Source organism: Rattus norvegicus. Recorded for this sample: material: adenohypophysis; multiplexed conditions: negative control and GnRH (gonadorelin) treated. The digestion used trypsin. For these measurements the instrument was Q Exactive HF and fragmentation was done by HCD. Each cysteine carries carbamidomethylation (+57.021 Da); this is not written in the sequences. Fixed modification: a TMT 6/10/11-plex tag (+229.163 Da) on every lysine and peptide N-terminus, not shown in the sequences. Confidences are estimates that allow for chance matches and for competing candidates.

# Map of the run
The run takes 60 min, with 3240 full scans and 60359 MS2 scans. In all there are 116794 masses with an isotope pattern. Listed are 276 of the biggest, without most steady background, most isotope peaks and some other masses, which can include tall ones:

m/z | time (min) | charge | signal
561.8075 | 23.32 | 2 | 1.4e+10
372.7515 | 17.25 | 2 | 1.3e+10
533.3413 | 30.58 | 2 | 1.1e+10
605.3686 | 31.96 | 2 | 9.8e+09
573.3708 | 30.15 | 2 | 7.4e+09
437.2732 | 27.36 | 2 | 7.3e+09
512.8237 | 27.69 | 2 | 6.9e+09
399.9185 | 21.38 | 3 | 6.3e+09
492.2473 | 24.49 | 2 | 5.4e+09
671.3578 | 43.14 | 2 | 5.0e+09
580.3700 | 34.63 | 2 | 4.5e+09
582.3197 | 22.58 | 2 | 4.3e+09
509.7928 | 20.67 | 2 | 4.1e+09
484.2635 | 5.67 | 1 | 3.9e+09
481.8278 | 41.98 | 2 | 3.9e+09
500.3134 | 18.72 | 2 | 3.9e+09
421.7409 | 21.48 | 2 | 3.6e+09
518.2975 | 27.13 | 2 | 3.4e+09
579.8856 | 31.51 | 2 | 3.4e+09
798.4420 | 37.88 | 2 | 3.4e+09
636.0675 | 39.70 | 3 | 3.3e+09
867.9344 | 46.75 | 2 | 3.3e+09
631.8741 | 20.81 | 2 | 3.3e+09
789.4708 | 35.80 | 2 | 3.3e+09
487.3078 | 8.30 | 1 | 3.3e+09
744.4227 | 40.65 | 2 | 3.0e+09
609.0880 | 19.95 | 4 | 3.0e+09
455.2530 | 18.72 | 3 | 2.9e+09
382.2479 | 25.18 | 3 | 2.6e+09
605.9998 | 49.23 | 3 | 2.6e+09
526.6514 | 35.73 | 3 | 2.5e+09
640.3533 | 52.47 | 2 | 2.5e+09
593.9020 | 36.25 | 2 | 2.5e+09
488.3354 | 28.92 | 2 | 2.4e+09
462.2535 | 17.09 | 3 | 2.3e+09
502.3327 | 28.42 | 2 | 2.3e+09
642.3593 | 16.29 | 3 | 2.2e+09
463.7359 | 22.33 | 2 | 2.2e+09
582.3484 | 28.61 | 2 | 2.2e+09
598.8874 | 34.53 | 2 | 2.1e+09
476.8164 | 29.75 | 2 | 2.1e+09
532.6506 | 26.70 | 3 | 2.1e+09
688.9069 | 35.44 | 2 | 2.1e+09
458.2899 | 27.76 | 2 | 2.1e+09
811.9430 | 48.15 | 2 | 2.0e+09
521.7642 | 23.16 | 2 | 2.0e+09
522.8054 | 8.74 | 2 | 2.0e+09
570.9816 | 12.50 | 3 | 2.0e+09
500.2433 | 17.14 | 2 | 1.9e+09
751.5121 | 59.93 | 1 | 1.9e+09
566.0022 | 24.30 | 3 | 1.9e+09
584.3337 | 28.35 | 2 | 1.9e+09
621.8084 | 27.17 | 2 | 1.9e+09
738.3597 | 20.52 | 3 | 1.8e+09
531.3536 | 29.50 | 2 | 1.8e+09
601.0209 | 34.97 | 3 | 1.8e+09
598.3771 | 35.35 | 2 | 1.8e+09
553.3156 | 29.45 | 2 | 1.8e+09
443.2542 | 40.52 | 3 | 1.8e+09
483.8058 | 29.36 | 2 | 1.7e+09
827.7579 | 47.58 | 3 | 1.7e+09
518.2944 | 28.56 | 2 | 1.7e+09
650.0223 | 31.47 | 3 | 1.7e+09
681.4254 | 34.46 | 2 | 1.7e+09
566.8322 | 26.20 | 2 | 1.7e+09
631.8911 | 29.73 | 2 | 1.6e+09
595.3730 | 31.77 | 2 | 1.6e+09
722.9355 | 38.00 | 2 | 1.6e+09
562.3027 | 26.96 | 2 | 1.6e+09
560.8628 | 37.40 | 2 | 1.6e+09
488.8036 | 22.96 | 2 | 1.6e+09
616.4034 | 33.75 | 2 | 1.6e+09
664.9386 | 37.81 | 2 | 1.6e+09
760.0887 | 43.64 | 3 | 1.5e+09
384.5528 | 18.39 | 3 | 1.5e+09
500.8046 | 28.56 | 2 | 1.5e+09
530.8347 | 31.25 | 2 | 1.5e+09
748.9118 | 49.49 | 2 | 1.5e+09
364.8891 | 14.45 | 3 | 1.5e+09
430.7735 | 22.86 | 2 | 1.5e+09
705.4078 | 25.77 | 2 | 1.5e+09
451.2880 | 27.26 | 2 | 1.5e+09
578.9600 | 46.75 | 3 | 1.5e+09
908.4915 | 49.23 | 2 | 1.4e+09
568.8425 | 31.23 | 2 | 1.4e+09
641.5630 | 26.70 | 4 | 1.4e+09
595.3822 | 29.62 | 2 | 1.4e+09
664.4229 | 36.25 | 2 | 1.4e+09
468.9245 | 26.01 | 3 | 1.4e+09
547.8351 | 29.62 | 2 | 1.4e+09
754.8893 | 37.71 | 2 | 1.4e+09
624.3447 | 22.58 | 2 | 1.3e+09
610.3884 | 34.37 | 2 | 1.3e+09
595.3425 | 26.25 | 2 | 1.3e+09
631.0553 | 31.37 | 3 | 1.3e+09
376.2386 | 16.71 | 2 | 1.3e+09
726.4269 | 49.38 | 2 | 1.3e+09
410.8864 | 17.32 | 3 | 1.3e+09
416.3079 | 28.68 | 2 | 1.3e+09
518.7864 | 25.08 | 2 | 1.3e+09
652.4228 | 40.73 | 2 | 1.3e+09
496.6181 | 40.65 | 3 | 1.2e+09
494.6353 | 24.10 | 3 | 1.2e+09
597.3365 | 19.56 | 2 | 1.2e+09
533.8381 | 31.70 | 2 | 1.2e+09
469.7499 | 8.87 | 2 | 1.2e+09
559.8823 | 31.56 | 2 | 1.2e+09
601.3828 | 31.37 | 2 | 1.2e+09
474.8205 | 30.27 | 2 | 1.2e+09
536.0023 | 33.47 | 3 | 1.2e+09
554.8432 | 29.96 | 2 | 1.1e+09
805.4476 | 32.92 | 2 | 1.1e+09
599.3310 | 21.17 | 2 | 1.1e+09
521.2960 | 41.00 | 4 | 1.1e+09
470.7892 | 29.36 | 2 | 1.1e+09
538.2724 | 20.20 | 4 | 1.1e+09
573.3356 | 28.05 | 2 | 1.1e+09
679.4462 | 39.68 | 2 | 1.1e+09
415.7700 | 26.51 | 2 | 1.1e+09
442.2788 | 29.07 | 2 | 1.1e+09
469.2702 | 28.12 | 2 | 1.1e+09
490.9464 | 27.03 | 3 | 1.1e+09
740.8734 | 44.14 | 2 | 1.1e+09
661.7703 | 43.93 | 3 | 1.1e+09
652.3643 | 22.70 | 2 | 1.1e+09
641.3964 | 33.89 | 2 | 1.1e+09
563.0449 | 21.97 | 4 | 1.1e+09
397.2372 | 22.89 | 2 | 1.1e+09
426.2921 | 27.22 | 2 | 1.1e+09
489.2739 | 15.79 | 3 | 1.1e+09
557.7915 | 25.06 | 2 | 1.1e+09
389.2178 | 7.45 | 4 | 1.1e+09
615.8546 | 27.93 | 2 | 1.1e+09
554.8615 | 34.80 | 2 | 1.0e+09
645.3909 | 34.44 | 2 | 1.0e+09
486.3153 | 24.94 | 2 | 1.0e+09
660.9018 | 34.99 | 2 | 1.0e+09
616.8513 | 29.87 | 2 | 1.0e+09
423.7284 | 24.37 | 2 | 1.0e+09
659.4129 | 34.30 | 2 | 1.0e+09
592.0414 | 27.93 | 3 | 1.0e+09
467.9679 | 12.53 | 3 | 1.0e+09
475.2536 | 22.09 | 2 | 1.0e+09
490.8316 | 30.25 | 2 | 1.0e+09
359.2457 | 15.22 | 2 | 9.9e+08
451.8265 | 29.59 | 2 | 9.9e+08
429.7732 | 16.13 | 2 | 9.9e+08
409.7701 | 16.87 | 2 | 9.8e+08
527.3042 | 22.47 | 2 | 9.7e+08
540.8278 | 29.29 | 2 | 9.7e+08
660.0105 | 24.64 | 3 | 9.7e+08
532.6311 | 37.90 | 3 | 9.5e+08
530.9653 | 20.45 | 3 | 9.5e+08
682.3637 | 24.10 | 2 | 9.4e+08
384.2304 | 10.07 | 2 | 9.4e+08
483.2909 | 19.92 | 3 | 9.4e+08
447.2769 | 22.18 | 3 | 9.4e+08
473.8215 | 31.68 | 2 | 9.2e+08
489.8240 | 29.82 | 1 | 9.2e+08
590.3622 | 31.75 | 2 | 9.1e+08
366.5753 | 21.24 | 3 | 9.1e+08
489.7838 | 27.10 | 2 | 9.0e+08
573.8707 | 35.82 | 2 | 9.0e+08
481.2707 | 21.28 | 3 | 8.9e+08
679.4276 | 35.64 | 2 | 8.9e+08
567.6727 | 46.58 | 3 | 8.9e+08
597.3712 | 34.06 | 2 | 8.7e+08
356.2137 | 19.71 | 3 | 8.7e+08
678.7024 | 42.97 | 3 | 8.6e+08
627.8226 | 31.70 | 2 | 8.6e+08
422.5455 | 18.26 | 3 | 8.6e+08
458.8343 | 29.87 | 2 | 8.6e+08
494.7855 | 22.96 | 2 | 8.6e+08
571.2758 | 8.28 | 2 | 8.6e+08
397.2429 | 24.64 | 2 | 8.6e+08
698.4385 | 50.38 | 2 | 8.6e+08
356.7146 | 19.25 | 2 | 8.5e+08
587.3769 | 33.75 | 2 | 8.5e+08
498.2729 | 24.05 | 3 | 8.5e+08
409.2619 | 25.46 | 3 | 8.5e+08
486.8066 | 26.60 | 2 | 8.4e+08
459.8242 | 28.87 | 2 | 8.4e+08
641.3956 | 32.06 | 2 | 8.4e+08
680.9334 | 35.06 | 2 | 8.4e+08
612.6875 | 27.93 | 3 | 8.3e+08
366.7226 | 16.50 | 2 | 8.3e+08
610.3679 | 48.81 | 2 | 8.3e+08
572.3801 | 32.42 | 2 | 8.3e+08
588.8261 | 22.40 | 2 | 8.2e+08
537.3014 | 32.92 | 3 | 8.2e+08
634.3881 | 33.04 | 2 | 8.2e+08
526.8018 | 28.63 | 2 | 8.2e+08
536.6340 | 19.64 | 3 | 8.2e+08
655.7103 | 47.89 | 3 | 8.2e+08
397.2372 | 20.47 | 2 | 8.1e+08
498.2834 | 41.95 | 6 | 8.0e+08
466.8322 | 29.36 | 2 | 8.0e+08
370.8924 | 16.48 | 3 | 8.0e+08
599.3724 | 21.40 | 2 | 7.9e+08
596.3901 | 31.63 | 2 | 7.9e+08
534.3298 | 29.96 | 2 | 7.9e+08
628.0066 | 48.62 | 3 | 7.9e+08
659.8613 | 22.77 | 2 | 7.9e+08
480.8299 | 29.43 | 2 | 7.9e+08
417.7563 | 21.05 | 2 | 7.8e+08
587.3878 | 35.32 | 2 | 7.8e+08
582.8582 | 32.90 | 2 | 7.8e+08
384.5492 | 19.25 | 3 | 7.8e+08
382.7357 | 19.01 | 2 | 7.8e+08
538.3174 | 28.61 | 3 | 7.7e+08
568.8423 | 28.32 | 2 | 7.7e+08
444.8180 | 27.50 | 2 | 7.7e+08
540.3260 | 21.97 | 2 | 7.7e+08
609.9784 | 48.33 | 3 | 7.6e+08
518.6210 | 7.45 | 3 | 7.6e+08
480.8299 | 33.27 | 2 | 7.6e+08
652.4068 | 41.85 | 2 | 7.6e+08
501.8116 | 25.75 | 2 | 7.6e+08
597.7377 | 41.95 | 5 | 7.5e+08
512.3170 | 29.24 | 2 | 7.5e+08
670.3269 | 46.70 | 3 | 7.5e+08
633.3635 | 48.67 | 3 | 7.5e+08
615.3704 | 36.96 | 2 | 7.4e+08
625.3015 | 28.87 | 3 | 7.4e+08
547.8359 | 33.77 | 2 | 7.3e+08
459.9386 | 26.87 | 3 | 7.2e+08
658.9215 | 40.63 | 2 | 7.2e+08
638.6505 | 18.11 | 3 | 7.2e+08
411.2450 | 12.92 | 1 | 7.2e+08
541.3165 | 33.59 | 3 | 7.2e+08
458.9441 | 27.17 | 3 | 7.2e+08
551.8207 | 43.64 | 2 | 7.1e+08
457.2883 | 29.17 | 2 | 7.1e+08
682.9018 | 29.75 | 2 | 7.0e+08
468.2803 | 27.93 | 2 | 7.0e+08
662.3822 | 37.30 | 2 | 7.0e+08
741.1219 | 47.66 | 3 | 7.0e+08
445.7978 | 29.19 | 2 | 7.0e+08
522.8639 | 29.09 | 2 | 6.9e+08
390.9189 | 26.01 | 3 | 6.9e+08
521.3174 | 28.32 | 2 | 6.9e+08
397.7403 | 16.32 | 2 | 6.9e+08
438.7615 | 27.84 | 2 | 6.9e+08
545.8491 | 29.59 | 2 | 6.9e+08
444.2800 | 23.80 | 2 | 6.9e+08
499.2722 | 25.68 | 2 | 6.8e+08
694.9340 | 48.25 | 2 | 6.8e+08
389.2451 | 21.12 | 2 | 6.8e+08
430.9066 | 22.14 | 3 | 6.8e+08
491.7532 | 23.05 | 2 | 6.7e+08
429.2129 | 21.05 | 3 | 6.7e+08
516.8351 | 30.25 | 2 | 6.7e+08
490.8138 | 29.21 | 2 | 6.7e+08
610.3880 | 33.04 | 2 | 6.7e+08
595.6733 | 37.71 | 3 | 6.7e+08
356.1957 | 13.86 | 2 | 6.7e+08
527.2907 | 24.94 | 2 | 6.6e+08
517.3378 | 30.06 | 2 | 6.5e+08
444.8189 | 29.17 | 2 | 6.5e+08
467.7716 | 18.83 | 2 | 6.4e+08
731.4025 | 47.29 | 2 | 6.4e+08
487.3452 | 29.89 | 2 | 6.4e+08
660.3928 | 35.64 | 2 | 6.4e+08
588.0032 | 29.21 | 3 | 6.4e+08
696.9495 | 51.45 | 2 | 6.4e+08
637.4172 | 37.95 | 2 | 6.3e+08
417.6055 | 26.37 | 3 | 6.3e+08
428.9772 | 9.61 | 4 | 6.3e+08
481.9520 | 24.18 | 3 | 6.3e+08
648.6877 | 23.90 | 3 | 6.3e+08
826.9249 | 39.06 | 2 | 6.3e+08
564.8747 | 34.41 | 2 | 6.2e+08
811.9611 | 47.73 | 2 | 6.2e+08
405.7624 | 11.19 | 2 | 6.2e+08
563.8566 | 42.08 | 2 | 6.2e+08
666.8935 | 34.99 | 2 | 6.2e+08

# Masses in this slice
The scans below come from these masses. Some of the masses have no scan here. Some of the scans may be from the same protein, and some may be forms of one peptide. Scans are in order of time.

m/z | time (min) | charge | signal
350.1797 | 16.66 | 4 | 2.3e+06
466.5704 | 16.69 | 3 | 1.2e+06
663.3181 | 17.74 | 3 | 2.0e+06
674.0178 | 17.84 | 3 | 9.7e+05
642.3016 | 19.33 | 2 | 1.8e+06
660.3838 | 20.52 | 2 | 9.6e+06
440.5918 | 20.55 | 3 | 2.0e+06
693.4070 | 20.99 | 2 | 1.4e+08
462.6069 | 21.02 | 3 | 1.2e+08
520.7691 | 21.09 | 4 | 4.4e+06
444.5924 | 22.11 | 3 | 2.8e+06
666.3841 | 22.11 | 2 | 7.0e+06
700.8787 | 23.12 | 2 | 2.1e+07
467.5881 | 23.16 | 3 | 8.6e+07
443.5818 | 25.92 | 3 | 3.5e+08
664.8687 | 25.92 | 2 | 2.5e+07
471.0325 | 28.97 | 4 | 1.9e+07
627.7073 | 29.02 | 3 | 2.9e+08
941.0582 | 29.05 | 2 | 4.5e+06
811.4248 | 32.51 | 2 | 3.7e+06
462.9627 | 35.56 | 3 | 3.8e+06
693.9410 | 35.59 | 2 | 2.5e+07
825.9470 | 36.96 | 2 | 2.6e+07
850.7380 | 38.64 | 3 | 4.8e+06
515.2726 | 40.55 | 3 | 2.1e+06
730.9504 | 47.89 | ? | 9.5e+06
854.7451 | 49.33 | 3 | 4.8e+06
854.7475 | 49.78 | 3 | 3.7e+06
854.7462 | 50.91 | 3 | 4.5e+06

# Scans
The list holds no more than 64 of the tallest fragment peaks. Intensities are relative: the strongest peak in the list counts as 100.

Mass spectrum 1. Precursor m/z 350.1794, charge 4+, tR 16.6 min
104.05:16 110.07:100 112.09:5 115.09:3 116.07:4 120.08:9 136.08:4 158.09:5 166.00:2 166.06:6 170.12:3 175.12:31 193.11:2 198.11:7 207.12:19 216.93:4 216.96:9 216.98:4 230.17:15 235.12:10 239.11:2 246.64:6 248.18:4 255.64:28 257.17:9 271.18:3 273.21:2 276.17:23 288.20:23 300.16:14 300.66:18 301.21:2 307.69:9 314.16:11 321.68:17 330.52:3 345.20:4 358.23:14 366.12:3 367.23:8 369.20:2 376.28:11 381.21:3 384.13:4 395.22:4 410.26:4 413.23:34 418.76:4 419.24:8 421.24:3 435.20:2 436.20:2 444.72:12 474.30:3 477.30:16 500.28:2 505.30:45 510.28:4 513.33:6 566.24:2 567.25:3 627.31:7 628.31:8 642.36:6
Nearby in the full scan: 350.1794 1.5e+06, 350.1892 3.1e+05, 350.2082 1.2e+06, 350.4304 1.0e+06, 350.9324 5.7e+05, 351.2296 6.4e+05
Candidates:
1) AGFHMDPHTR (near certain, 99%)
From: Low-density lipoprotein receptor (Ldlr, P35952)
Peak labels: 104.05: imm M | 110.07: imm H | 112.09: imm R-NH3 | 120.08: imm F | 158.09: y1-NH3 | 175.12: y1 | 198.11: y3-H2O(2+) | 207.12: y3(2+) | 230.17: whole tag | 235.12: int PH | 239.11: int HT | 246.64: y4-H2O(2+) | 255.64: y4(2+) | 273.21: a1 | 276.17: y2 | 301.21: b1 | 321.68: b4(2+) | 358.23: b2 | 384.13: int HMD | 395.22: y3-H2O | 413.23: y3 | 444.72: b6(2+) | 477.30: a3 | 505.30: b3 | 510.28: y4 | 642.36: b4

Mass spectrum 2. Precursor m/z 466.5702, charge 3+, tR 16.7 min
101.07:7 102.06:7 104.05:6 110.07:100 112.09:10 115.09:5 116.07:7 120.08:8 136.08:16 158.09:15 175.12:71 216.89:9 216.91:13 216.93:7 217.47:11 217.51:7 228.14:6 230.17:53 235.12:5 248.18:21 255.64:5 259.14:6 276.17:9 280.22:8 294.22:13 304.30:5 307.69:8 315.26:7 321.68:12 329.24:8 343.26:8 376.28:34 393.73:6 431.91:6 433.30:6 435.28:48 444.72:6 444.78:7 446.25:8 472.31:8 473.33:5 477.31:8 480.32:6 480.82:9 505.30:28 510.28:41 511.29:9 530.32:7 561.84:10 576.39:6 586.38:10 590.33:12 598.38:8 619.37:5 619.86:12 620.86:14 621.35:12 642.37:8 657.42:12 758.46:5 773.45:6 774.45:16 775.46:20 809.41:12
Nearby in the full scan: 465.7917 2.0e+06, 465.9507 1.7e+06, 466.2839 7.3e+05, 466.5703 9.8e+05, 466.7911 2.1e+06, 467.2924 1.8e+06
Same neutral mass as scan 1, in a different charge state and at about the same time. Recurring here: scan 1's b3, b4, b4(2+), b6(2+), y1, y2, y4 and y4(2+).
Candidates:
1) AGFHMDPHTR (near certain, 98%)
From: Low-density lipoprotein receptor (Ldlr, P35952)
Peak labels: 104.05: imm M | 110.07: imm H | 112.09: imm R-NH3 | 120.08: imm F | 158.09: y1-NH3 | 175.12: y1 | 230.17: whole tag | 255.64: y4(2+) | 259.14: y2-NH3 | 276.17: y2 | 321.68: b4(2+) | 444.72: b6(2+) | 477.31: a3 | 505.30: b3 | 510.28: y4 | 642.37: b4

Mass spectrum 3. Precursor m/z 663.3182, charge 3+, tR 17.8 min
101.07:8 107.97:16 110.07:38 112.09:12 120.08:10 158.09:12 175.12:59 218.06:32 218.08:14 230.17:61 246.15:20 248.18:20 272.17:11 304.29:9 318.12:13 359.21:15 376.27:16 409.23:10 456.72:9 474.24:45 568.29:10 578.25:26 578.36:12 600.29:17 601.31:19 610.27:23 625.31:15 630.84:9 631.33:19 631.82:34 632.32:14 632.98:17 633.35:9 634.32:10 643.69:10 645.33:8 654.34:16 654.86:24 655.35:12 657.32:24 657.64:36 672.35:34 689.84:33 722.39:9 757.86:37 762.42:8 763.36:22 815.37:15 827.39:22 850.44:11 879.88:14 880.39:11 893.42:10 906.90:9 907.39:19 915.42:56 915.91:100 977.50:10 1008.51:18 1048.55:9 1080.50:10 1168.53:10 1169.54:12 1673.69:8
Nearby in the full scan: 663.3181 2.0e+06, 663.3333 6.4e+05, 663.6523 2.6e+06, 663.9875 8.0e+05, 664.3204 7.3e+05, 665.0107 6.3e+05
Candidates:
1) EDSCGKNEFQCR (near certain, 99%)
From: Low-density lipoprotein receptor (Ldlr, P35952)
Peak labels: 101.07: imm Q | 112.09: imm R-NH3 | 120.08: imm F | 158.09: y1-NH3 | 175.12: y1 | 230.17: whole tag | 318.12: y2-NH3 | 359.21: b1 | 474.24: b2 | 568.29: b6(2+) | 610.27: y4 | 625.31: b7(2+) | 634.32: y8(2+) | 657.32: precursor-H2O(3+) | 657.64: precursor-NH3(3+) | 689.84: b8(2+) | 757.86: y10(2+) | 763.36: b9(2+) | 815.37: y11(2+) | 827.39: b10(2+)

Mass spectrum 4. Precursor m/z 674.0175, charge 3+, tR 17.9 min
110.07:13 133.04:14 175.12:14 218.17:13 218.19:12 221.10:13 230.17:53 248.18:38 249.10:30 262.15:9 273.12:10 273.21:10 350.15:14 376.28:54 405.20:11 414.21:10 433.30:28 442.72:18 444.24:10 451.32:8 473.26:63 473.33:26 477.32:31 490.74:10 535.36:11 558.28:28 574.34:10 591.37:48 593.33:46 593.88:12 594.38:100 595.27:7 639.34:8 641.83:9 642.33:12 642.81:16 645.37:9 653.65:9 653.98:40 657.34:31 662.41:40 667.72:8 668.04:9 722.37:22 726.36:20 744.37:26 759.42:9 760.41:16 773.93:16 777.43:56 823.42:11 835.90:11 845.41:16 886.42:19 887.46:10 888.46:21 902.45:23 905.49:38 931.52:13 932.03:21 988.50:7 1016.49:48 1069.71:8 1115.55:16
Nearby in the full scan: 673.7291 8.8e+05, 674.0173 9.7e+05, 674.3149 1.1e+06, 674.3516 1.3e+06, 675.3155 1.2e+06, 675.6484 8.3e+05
Candidates:
1) DGAPSSTGNVQDANTK (near certain, 99%)
From: 17S U2 SnRNP complex component HTATSF1 (Htatsf1, A6KSQ2)
Peak labels: 230.17: whole tag | 273.12: int TGN | 376.28: y1 | 444.24: y6-H2O(2+) | 473.26: b3 | 477.32: y2 | 574.34: y3-NH3 | 591.37: y3 | 639.34: b5-H2O | 645.37: y4-NH3 | 657.34: b5 | 662.41: y4 | 726.36: b6-H2O | 744.37: b6 | 759.42: y5-H2O | 760.41: y5-NH3 | 777.43: y5 | 845.41: b7 | 888.46: y6-NH3 | 902.45: b8 | 905.49: y6 | 1016.49: b9 | 1115.55: b10

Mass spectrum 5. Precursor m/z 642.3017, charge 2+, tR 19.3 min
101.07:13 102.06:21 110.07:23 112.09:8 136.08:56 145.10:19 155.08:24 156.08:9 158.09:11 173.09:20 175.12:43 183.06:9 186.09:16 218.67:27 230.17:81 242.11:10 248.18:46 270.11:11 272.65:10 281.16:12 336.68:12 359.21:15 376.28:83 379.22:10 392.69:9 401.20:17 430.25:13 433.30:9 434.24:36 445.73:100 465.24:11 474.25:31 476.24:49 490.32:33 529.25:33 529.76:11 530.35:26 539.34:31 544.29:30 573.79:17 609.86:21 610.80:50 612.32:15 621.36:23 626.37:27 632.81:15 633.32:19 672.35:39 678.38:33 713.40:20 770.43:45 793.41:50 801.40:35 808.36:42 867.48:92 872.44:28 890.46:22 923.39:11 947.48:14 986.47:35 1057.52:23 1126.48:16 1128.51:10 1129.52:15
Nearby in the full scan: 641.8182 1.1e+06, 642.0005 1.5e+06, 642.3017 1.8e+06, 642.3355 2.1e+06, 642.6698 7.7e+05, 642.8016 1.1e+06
Candidates:
1) MDSICGSER (toss-up, 60%)
2) anything else (toss-up, 40%)
From: 17S U2 SnRNP complex component HTATSF1 (Htatsf1, A6KSQ2), if the peptide is right
Peak labels: 102.06: imm E | 112.09: imm R-NH3 | 158.09: y1-NH3 | 175.12: y1 | 230.17: whole tag | 476.24: b2 | 808.36: y7 | 923.39: y8

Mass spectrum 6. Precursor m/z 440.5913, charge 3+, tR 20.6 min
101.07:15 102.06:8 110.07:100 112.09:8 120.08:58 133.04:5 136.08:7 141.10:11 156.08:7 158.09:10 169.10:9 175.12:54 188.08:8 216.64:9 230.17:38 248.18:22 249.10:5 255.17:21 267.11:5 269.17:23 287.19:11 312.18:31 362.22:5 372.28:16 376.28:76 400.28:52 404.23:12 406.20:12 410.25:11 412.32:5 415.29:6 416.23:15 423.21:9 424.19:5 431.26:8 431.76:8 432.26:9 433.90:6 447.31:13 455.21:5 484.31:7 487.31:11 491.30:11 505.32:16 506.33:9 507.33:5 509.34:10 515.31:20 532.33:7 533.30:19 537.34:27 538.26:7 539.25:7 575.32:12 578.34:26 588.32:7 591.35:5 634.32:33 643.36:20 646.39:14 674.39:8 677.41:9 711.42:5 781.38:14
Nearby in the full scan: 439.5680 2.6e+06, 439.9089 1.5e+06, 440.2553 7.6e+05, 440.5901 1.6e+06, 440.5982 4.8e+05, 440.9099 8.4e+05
Candidates:
1) GEVQVSDK (very likely, 95%)
From: Ribosome maturation protein SBDS (Sbds, Q5RK30)
Peak labels: 101.07: imm Q | 102.06: imm E | 230.17: whole tag | 287.19: b1 | 376.28: y1 | 416.23: b2 | 487.31: a3 | 491.30: y2 | 515.31: b3 | 578.34: y3 | 643.36: b4 | 677.41: y4
Probably co-isolated: GLHFTETQR (3+), giving 175.12: y1 | 400.28: b2 | 404.23: y3 | 537.34: b3 | 634.32: y5 | 781.38: y6

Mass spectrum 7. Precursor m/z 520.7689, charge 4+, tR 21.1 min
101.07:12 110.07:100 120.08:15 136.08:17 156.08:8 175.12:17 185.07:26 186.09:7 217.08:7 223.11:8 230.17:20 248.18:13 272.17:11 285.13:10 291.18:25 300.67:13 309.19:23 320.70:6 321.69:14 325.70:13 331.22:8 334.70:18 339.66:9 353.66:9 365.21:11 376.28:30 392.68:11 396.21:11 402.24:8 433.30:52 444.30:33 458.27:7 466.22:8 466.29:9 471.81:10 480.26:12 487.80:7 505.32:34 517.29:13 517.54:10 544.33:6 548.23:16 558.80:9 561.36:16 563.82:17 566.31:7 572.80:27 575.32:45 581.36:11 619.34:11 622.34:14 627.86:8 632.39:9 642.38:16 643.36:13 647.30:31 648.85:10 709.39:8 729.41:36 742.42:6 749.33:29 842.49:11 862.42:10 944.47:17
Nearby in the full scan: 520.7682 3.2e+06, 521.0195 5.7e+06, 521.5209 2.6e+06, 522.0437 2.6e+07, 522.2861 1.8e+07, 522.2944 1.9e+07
Candidates:
1) KAESGW[Dioxidation]FHVEEDR (very likely, 90%)
From: 17S U2 SnRNP complex component HTATSF1 (Htatsf1, A6KSQ2)
Peak labels: 110.07: imm H | 120.08: imm F | 175.12: y1 | 230.17: whole tag | 392.68: y6(2+) | 466.22: y7(2+) | 466.29: b5(2+) | 548.23: y4 | 566.31: b6-H2O(2+) | 575.32: b6(2+) | 647.30: y5 | 648.85: b7(2+) | 944.47: b12-H2O(2+)

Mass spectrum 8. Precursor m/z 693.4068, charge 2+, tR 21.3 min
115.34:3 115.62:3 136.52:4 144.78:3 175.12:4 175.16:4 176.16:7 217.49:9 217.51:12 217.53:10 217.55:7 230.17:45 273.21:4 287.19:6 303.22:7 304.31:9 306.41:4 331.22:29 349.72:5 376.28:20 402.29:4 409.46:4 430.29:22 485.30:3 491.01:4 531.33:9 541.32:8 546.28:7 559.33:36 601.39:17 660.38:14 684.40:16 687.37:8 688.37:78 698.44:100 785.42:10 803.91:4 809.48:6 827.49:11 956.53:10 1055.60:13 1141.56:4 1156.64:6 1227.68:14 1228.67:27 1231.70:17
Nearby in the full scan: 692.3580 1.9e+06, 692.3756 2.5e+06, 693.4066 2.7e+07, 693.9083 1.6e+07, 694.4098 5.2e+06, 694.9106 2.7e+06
Candidates:
1) TVEEPPQK (near certain, 99%)
From: 17S U2 SnRNP complex component HTATSF1 (Htatsf1, A6KSQ2)
Peak labels: 230.17: whole tag | 303.22: a1 | 331.22: b1 | 349.72: y4(2+) | 376.28: y1 | 402.29: a2 | 430.29: b2 | 531.33: a3 | 541.32: b3-H2O | 559.33: b3 | 601.39: y3 | 660.38: a4 | 684.40: precursor-H2O(2+) | 688.37: b4 | 698.44: y4 | 785.42: b5 | 809.48: y5-H2O | 827.49: y5 | 956.53: y6 | 1055.60: y7

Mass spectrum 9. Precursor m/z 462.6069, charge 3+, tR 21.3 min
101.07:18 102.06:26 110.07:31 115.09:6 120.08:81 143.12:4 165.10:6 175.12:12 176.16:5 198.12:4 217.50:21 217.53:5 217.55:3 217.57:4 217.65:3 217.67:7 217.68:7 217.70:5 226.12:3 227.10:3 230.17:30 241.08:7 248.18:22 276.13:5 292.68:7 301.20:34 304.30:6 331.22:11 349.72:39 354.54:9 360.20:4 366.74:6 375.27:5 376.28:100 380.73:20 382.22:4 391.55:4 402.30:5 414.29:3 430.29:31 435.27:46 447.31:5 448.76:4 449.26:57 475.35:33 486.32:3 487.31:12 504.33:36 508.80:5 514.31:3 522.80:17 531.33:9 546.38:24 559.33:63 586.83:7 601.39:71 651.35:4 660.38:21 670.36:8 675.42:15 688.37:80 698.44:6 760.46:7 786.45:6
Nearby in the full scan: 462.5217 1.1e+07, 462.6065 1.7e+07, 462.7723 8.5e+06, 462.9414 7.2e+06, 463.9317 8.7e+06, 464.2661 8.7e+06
The same neutral mass as scan 8, at another charge and at about the same time. Shared peaks include that scan's b1, b2, b3, b4, y1, y3, y4 and y4(2+).
Candidates:
1) TVEEPPQK (near certain, 99%)
From: 17S U2 SnRNP complex component HTATSF1 (Htatsf1, A6KSQ2)
Peak labels: 101.07: imm Q | 102.06: imm E | 198.12: int PQ-CO | 226.12: int PQ | 227.10: int EP | 230.17: whole tag | 292.68: y3-NH3(2+) | 301.20: y3(2+) | 331.22: b1 | 349.72: y4(2+) | 376.28: y1 | 402.30: a2 | 430.29: b2 | 486.32: y2-H2O | 487.31: y2-NH3 | 504.33: y2 | 559.33: b3 | 601.39: y3 | 660.38: a4 | 670.36: b4-H2O | 688.37: b4 | 698.44: y4

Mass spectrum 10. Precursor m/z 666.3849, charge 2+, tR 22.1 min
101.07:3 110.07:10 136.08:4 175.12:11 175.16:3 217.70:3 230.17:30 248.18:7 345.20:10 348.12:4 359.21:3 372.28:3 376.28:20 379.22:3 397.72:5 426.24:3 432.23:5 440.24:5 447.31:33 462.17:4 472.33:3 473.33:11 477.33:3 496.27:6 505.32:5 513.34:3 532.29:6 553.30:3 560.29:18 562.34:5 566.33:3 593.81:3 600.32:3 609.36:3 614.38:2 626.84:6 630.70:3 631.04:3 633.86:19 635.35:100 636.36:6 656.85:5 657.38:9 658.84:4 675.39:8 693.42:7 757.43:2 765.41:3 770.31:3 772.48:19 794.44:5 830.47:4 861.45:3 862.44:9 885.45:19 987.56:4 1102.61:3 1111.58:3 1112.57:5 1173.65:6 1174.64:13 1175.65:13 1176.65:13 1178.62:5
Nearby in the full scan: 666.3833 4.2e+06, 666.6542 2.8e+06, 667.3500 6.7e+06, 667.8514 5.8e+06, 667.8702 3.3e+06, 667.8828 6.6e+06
Candidates:
1) DSQPLDAK (near certain, 99%)
From: Hereditary hemochromatosis protein homolog (Hfe, O35799)
Peak labels: 101.07: imm Q | 230.17: whole tag | 345.20: b1 | 376.28: y1 | 426.24: int SQPL | 432.23: b2 | 447.31: y2 | 532.29: a3 | 560.29: b3 | 562.34: y3 | 657.38: precursor-H2O(2+) | 772.48: y5 | 885.45: b6 | 987.56: y7

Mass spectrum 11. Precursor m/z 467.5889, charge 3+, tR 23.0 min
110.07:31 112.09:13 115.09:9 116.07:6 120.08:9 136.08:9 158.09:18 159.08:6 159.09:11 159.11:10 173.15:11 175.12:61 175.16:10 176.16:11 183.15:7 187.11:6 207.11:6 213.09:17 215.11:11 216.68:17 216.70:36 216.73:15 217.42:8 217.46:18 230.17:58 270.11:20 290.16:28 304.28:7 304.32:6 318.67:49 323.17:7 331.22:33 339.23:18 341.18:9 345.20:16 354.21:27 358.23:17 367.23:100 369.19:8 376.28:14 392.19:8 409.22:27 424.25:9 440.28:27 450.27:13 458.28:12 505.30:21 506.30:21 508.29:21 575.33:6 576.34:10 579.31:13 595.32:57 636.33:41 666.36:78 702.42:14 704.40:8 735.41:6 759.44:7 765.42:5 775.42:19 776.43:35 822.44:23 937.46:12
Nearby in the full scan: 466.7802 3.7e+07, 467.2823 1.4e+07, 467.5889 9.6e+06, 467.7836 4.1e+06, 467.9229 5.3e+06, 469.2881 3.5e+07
Candidates:
1) HPDGVASVSFR (near certain, 99%)
From: 17S U2 SnRNP complex component HTATSF1 (Htatsf1, A6KSQ2)
Peak labels: 110.07: imm H | 112.09: imm R-NH3 | 120.08: imm F | 158.09: y1-NH3 | 159.08: int AS | 159.11: int SV-CO | 175.12: y1 | 187.11: int SV | 213.09: int PD | 230.17: whole tag | 270.11: int PDG | 290.16: b3(2+) | 318.67: b4(2+) | 339.23: a1 | 367.23: b1 | 392.19: y3-NH3 | 409.22: y3 | 508.29: y4 | 579.31: b3 | 595.32: y5 | 636.33: b4 | 666.36: y6 | 735.41: b5 | 765.42: y7 | 822.44: y8

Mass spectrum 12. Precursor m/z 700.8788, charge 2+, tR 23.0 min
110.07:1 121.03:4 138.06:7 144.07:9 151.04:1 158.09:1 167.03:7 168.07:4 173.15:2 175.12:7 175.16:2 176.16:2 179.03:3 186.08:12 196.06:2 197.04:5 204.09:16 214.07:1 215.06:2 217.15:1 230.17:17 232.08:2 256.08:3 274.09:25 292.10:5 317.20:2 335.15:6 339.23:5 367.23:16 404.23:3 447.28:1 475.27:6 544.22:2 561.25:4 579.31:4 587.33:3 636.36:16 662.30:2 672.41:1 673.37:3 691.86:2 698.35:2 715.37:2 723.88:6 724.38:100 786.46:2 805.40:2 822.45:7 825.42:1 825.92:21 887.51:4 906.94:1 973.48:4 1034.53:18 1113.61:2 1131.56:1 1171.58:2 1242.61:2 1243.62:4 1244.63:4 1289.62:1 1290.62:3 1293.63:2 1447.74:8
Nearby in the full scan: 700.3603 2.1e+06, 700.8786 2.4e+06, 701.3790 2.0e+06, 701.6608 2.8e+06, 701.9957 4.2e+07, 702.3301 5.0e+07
The same neutral mass as scan 11, at another charge and at about the same time. Recurring here: that scan's b1, b3, y1 and y8.
Candidates:
1) HPDGVASVSFR (very likely, 90%)
From: 17S U2 SnRNP complex component HTATSF1 (Htatsf1, A6KSQ2)
Peak labels: 110.07: imm H | 158.09: y1-NH3 | 175.12: y1 | 230.17: whole tag | 339.23: a1 | 367.23: b1 | 579.31: b3 | 822.45: y8 | 1034.53: y10

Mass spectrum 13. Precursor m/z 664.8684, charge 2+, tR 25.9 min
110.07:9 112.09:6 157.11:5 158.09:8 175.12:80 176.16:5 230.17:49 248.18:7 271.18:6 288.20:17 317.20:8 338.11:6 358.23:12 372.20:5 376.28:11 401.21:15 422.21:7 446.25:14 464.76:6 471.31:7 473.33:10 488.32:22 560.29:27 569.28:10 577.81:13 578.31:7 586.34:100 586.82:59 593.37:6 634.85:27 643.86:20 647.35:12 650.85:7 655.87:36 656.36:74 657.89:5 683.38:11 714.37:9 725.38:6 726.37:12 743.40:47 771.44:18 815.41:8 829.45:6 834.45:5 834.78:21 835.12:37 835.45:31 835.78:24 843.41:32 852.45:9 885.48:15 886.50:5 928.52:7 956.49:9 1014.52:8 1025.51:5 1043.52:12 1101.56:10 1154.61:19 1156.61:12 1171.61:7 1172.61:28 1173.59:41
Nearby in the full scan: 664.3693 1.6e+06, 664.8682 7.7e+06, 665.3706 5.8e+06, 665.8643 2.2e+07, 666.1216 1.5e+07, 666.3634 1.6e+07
Candidates:
1) QLDWRPER (very likely, 90%)
From: 17S U2 SnRNP complex component HTATSF1 (Htatsf1, A6KSQ2)
Peak labels: 112.09: imm R-NH3 | 157.11: y1-H2O | 158.09: y1-NH3 | 175.12: y1 | 230.17: whole tag | 358.23: b1 | 372.20: y5(2+) | 401.21: y3 | 464.76: b5(2+) | 471.31: b2 | 569.28: int WRPE | 577.81: b7(2+) | 586.34: b3 | 655.87: precursor-H2O(2+) | 656.36: precursor-NH3(2+) | 725.38: y5-H2O | 726.37: y5-NH3 | 743.40: y5 | 928.52: b5 | 1154.61: b7

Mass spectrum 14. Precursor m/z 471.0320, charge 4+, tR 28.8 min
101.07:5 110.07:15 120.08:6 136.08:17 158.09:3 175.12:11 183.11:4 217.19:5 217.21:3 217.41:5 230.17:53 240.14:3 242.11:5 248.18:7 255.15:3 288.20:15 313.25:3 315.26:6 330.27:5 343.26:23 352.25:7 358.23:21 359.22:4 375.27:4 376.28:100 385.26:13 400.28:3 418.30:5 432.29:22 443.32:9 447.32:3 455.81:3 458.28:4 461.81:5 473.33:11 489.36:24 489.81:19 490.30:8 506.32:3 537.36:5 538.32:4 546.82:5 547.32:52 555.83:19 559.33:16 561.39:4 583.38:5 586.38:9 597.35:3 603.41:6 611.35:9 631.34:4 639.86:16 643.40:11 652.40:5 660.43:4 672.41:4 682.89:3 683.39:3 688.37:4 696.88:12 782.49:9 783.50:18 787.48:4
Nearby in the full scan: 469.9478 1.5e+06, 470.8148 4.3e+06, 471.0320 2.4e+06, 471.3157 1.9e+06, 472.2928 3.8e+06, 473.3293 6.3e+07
Candidates:
1) LYKDDQGNLK (near certain, 99%)
From: 17S U2 SnRNP complex component HTATSF1 (Htatsf1, A6KSQ2)
Peak labels: 101.07: imm Q | 136.08: imm Y | 230.17: whole tag | 315.26: a1 | 343.26: b1 | 376.28: y1 | 432.29: b3(2+) | 489.36: y2 | 489.81: b4(2+) | 506.32: b2 | 538.32: b5-H2O(2+) | 547.32: b5(2+) | 586.38: y3-NH3 | 603.41: y3 | 611.35: b6(2+) | 631.34: b7-NH3(2+) | 639.86: b7(2+) | 643.40: y4-NH3 | 660.43: y4 | 688.37: b8-NH3(2+) | 696.88: b8(2+)

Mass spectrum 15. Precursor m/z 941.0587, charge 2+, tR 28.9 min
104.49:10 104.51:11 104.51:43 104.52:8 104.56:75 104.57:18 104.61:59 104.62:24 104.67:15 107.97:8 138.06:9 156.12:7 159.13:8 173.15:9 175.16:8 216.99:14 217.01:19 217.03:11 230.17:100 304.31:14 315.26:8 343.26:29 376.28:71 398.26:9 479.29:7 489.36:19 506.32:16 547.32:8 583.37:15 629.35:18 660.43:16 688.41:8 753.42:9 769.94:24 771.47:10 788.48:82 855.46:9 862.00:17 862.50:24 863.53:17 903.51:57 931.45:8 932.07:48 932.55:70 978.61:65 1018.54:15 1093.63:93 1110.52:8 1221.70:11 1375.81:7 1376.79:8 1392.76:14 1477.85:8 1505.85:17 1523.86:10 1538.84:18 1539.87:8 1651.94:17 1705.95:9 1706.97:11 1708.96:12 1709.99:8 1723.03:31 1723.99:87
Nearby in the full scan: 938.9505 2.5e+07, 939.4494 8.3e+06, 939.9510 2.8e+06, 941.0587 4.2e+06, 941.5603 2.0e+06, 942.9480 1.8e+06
Same neutral mass as scan 14, in a different charge state and at about the same time. The peaks in common include scan 14's b1, b2, b5(2+), y1, y2 and y4.
Candidates:
1) LYKDDQGNLK (near certain, 99%)
From: 17S U2 SnRNP complex component HTATSF1 (Htatsf1, A6KSQ2)
Peak labels: 230.17: whole tag | 315.26: a1 | 343.26: b1 | 376.28: y1 | 489.36: y2 | 506.32: b2 | 547.32: b5(2+) | 660.43: y4 | 688.41: y8(2+) | 753.42: b9(2+) | 769.94: y9(2+) | 771.47: y5-NH3 | 788.48: y5 | 903.51: y6 | 932.55: precursor-NH3(2+) | 978.61: b4 | 1018.54: y7 | 1093.63: b5 | 1221.70: b6 | 1375.81: y8 | 1392.76: b8 | 1477.85: a9 | 1505.85: b9 | 1538.84: y9

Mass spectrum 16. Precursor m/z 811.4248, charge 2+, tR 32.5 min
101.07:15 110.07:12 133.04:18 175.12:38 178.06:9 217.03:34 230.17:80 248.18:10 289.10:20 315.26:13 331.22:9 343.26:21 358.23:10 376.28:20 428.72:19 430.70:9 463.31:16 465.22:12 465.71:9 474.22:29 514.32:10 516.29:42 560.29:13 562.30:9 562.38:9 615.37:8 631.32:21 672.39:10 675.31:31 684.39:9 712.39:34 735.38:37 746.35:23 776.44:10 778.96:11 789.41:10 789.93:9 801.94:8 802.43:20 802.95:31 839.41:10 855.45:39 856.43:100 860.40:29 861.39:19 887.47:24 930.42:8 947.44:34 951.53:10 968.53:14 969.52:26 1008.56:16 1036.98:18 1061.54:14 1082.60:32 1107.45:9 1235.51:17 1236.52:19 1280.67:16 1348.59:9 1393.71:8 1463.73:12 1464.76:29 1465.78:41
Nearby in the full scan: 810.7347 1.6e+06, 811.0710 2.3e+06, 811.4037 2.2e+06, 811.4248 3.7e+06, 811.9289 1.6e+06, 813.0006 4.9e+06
Candidates:
1) TSGSLPDTGSAMLR (toss-up, 55%)
2) anything else (toss-up, 45%)
From: RGD1562114 (Predicted), isoform CRA_a (Fam174c, A6K8P2), if the peptide is right
Peak labels: 175.12: y1 | 230.17: whole tag | 331.22: b1 | 560.29: y5-NH3 | 562.30: b4 | 735.38: y7 | 802.43: precursor-H2O(2+) | 887.47: b7

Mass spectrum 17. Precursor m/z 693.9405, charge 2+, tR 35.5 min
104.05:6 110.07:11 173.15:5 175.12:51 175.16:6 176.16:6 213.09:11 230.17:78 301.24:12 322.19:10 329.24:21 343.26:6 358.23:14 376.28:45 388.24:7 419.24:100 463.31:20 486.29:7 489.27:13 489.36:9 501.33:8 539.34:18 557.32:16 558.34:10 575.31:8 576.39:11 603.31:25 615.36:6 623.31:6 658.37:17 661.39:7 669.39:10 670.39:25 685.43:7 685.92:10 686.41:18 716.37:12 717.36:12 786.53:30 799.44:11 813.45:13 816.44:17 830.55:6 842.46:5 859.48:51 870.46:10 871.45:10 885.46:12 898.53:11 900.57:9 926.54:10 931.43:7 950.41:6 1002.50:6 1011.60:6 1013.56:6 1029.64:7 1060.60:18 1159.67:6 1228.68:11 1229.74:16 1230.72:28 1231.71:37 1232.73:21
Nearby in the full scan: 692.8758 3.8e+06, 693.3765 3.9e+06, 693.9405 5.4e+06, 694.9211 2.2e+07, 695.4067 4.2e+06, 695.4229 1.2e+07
Candidates:
1) QQALEVIK (very likely, 90%)
From: Ribosome maturation protein SBDS (Sbds, Q5RK30)
Peak labels: 230.17: whole tag | 358.23: b1 | 376.28: y1 | 486.29: b2 | 489.36: y2 | 557.32: b3 | 685.43: precursor-NH3(2+) | 830.55: y5 | 898.53: b6 | 1011.60: b7

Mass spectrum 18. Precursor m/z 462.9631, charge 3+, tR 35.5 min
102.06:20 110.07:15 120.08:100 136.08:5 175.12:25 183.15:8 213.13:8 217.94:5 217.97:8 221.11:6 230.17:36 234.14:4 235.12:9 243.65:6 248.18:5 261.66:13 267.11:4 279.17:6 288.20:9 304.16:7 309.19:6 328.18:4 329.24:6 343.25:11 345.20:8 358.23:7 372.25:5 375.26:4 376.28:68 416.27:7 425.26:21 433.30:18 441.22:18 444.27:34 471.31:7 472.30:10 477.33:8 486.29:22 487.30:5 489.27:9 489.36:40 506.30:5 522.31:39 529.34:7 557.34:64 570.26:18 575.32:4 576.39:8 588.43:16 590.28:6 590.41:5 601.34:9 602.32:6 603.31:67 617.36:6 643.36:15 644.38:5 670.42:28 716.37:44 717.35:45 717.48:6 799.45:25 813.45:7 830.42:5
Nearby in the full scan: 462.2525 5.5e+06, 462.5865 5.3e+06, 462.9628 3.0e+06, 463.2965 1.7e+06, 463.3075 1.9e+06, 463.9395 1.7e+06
The same neutral mass as scan 17, at another charge and at about the same time. Recurring here: that scan's b1, b2, y1 and y2.
Candidates:
1) QQALEVIK (near certain, 99%)
From: Ribosome maturation protein SBDS (Sbds, Q5RK30)
Peak labels: 102.06: imm E | 230.17: whole tag | 358.23: b1 | 376.28: y1 | 486.29: b2 | 489.36: y2 | 588.43: y3 | 717.48: y4 | 799.45: b5
Probably co-isolated: IEEDFPHIR (3+), giving 175.12: y1 | 288.20: y2 | 425.26: y3 | 472.30: b2 | 522.31: y4 | 601.34: b3 | 716.37: b4

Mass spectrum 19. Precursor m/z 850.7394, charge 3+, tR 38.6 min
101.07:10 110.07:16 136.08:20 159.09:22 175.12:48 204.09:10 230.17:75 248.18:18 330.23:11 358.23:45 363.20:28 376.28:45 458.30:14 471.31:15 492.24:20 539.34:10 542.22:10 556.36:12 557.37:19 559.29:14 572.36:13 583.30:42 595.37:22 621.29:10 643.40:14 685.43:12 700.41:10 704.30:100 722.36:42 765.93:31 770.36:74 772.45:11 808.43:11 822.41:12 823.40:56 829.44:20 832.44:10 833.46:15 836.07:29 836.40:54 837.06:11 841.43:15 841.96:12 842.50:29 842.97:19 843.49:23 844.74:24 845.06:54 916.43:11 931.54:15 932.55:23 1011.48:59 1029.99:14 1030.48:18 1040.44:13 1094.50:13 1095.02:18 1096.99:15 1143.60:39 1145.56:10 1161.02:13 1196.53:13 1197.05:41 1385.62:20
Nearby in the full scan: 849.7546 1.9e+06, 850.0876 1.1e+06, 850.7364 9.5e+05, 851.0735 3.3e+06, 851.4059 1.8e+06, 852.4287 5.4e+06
Candidates:
1) QITAQAWDGTTDYQVEETSR plus a sodium ion in place of a proton (+21.982 Da), site not determined (very likely, 90%)
From: 17S U2 SnRNP complex component HTATSF1 (Htatsf1, A6KSQ2)
Peak labels: 101.07: imm Q | 136.08: imm Y | 159.09: imm W | 175.12: y1 | 230.17: whole tag | 330.23: a1 | 358.23: b1 | 363.20: y3 | 471.31: b2 | 492.24: y4 | 572.36: b3 | 621.29: y5 | 643.40: b4 | 842.50: b6 | 844.74: precursor-H2O(3+) | 845.06: precursor-NH3(3+) | 1011.48: y8 | 1040.44: y18(2+) | 1096.99: y19(2+) | 1385.62: y12

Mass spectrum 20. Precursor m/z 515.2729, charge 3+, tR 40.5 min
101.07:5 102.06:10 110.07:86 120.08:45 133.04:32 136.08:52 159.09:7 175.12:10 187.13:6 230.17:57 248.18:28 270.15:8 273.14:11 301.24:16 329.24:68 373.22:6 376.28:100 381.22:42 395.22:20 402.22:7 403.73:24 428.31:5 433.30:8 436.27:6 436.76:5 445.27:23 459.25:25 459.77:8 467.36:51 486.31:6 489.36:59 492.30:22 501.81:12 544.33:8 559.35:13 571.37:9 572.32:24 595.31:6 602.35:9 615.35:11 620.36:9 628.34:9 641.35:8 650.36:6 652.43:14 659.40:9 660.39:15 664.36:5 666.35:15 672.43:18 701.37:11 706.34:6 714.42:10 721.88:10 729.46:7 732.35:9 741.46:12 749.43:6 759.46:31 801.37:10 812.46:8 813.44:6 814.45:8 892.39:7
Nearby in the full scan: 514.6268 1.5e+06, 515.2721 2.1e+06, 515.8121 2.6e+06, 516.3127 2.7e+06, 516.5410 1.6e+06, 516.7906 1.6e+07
Candidates:
1) GDGLCCYLK (near certain, 99%)
From: 17S U2 SnRNP complex component HTATSF1 (Htatsf1, A6KSQ2)
Peak labels: 133.04: imm C(cam) | 136.08: imm Y | 230.17: whole tag | 376.28: y1 | 402.22: b2 | 489.36: y2 | 544.33: a4 | 572.32: b4 | 652.43: y3 | 732.35: b5 | 812.46: y4 | 892.39: b6

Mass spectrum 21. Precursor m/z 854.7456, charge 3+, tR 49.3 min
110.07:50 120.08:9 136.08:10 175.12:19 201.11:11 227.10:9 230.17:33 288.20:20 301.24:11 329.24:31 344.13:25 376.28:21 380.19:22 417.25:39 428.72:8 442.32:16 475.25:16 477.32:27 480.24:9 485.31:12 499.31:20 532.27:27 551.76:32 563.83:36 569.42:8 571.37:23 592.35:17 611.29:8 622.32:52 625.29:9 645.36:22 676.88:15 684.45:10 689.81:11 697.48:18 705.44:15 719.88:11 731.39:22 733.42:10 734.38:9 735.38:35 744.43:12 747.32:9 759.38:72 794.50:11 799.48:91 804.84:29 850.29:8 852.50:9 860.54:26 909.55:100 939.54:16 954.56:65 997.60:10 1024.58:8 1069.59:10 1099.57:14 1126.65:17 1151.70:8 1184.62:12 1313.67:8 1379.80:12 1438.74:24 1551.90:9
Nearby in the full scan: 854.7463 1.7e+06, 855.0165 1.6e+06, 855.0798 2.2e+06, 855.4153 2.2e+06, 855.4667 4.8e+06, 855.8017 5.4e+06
Candidates:
1) NMFHPMDFEDDPLVLN[Deamidated]EIR (near certain, 99%)
From: 17S U2 SnRNP complex component HTATSF1 (Htatsf1, A6KSQ2)
Peak labels: 110.07: imm H | 120.08: imm F | 175.12: y1 | 230.17: whole tag | 288.20: y2 | 344.13: int PMD | 380.19: b4(2+) | 417.25: y3 | 428.72: b5(2+) | 475.25: b2 | 532.27: y4 | 551.76: b7(2+) | 622.32: b3 | 625.29: b8(2+) | 645.36: y5 | 689.81: b9(2+) | 731.39: a4 | 744.43: y6 | 747.32: b10(2+) | 759.38: b4 | 804.84: b11(2+) | 954.56: y8 | 1069.59: y9 | 1184.62: y10 | 1313.67: y11

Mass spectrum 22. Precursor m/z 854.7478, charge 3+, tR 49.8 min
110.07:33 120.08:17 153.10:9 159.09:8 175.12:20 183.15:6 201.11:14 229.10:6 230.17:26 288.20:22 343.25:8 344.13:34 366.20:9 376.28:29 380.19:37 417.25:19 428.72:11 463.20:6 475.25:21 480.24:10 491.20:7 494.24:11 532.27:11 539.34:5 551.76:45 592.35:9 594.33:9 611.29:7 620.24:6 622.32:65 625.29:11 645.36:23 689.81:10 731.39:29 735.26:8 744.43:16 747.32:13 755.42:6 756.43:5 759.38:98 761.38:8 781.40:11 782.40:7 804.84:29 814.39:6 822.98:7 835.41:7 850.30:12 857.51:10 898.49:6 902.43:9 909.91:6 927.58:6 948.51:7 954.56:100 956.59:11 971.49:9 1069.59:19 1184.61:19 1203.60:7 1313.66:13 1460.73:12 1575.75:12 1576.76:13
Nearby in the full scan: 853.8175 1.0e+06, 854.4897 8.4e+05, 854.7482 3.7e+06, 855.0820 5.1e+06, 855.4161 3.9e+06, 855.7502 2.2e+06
Same precursor as scan 21. The peaks in common include that scan's y3, y4, y5, y6, y8, y9, y10 and y11.
Candidates:
1) NMFHPMDFEDDPLVLN[Deamidated]EIR (near certain, 99%)
From: 17S U2 SnRNP complex component HTATSF1 (Htatsf1, A6KSQ2)
Peak labels: 110.07: imm H | 120.08: imm F | 175.12: y1 | 201.11: int PM-CO | 229.10: int PM | 230.17: whole tag | 288.20: y2 | 344.13: int PMD | 380.19: b4(2+) | 417.25: y3 | 428.72: b5(2+) | 475.25: b2 | 491.20: int PMDF | 494.24: b6(2+) | 532.27: y4 | 551.76: b7(2+) | 594.33: a3 | 620.24: int PMDFE | 622.32: b3 | 625.29: b8(2+) | 645.36: y5 | 689.81: b9(2+) | 731.39: a4 | 735.26: int PMDFED | 744.43: y6 | 747.32: b10(2+) | 759.38: b4 | 804.84: b11(2+) | 857.51: y7 | 902.43: y15(2+) | 909.91: b13(2+) | 954.56: y8 | 1069.59: y9 | 1184.61: y10 | 1313.66: y11 | 1460.73: y12 | 1575.75: y13 | 1576.76: y13 13C

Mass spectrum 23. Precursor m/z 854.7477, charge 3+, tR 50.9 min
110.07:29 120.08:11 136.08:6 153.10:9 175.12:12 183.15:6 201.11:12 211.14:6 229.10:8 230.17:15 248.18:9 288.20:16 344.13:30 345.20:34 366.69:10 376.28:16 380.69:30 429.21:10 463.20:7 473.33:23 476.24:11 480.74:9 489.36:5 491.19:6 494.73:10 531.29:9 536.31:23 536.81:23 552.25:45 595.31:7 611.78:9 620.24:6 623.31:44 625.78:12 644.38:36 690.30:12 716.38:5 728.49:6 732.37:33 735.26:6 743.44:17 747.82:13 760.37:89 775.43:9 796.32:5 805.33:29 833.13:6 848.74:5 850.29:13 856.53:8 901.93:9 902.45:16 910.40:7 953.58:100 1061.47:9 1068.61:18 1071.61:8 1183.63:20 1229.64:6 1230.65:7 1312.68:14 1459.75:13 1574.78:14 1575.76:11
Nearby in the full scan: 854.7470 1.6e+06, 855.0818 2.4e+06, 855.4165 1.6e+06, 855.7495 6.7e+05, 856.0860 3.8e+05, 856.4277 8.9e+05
Candidates:
1) N[Deamidated]MFHPMDFEDDPLVLNEIR (near certain, 99%)
From: 17S U2 SnRNP complex component HTATSF1 (Htatsf1, A6KSQ2)
Peak labels: 110.07: imm H | 120.08: imm F | 175.12: y1 | 183.15: int PL-CO | 201.11: int PM-CO | 211.14: int PL | 229.10: int PM | 230.17: whole tag | 288.20: y2 | 344.13: int PMD | 345.20: b1 | 380.69: b4(2+) | 429.21: b5(2+) | 476.24: b2 | 491.19: int PMDF | 494.73: b6(2+) | 531.29: y4 | 552.25: b7(2+) | 595.31: a3 | 620.24: int PMDFE | 623.31: b3 | 625.78: b8(2+) | 644.38: y5 | 690.30: b9(2+) | 732.37: a4 | 743.44: y6 | 747.82: b10(2+) | 760.37: b4 | 796.32: b11-H2O(2+) | 805.33: b11(2+) | 848.74: precursor-H2O(3+) | 856.53: y7 | 901.93: y15(2+) | 910.40: b13(2+) | 953.58: y8 | 1068.61: y9 | 1183.63: y10 | 1312.68: y11 | 1459.75: y12 | 1574.78: y13

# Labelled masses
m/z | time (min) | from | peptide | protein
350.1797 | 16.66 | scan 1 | AGFHMDPHTR | Ldlr
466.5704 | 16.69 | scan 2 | AGFHMDPHTR | Ldlr
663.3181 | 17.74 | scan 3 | EDSCGKNEFQCR | Ldlr
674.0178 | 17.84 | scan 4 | DGAPSSTGNVQDANTK | Htatsf1
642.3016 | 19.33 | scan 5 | MDSICGSER (uncertain) | Htatsf1, if the peptide is right
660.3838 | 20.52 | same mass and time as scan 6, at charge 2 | GEVQVSDK | Sbds
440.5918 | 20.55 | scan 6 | GEVQVSDK | Sbds
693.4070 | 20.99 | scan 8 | TVEEPPQK | Htatsf1
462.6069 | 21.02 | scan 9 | TVEEPPQK | Htatsf1
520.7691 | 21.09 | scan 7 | KAESGW[Dioxidation]FHVEEDR | Htatsf1
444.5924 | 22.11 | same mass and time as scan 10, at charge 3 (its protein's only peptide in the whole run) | DSQPLDAK | Hfe (rests on one peptide)
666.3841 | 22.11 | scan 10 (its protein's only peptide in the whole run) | DSQPLDAK | Hfe (rests on one peptide)
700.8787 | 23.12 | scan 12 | HPDGVASVSFR | Htatsf1
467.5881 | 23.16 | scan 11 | HPDGVASVSFR | Htatsf1
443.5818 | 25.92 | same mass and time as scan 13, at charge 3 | QLDWRPER | Htatsf1
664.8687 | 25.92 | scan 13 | QLDWRPER | Htatsf1
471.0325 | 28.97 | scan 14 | LYKDDQGNLK | Htatsf1
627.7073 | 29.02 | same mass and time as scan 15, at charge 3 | LYKDDQGNLK | Htatsf1
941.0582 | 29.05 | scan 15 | LYKDDQGNLK | Htatsf1
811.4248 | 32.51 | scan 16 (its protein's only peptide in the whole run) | TSGSLPDTGSAMLR (uncertain) | Fam174c, if the peptide is right (rests on one peptide)
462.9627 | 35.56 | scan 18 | QQALEVIK | Sbds
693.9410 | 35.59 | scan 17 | QQALEVIK | Sbds
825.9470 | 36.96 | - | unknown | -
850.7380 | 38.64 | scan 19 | QITAQAWDGTTDYQVEETSR plus a sodium ion in place of a proton (+21.982 Da), site not determined | Htatsf1
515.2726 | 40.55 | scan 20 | GDGLCCYLK | Htatsf1
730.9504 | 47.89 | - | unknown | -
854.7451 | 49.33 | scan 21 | NMFHPMDFEDDPLVLN[Deamidated]EIR | Htatsf1
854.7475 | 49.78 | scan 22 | NMFHPMDFEDDPLVLN[Deamidated]EIR | Htatsf1
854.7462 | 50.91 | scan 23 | N[Deamidated]MFHPMDFEDDPLVLNEIR | Htatsf1

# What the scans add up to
- Scans 1, 2 and 3: 2 peptides of Low-density lipoprotein receptor (Ldlr, P35952). These scans cover residues 24-35 and 382-391 of its 879 residues.
- Scans 4, 7, 8, 9, 11, 12, 13, 14, 15, 19, 20, 21, 22 and 23: 9 peptides of 17S U2 SnRNP complex component HTATSF1 (Htatsf1, A6KSQ2). These scans cover residues 80-103, 119-131, 172-190, 246-253, 270-288, 310-320 and 341-360 of its 776 residues. Scan 5 may belong here too.
- Scans 6, 17 and 18: 2 peptides of Ribosome maturation protein SBDS (Sbds, Q5RK30). These scans cover residues 91-98 and 152-159 of its 250 residues.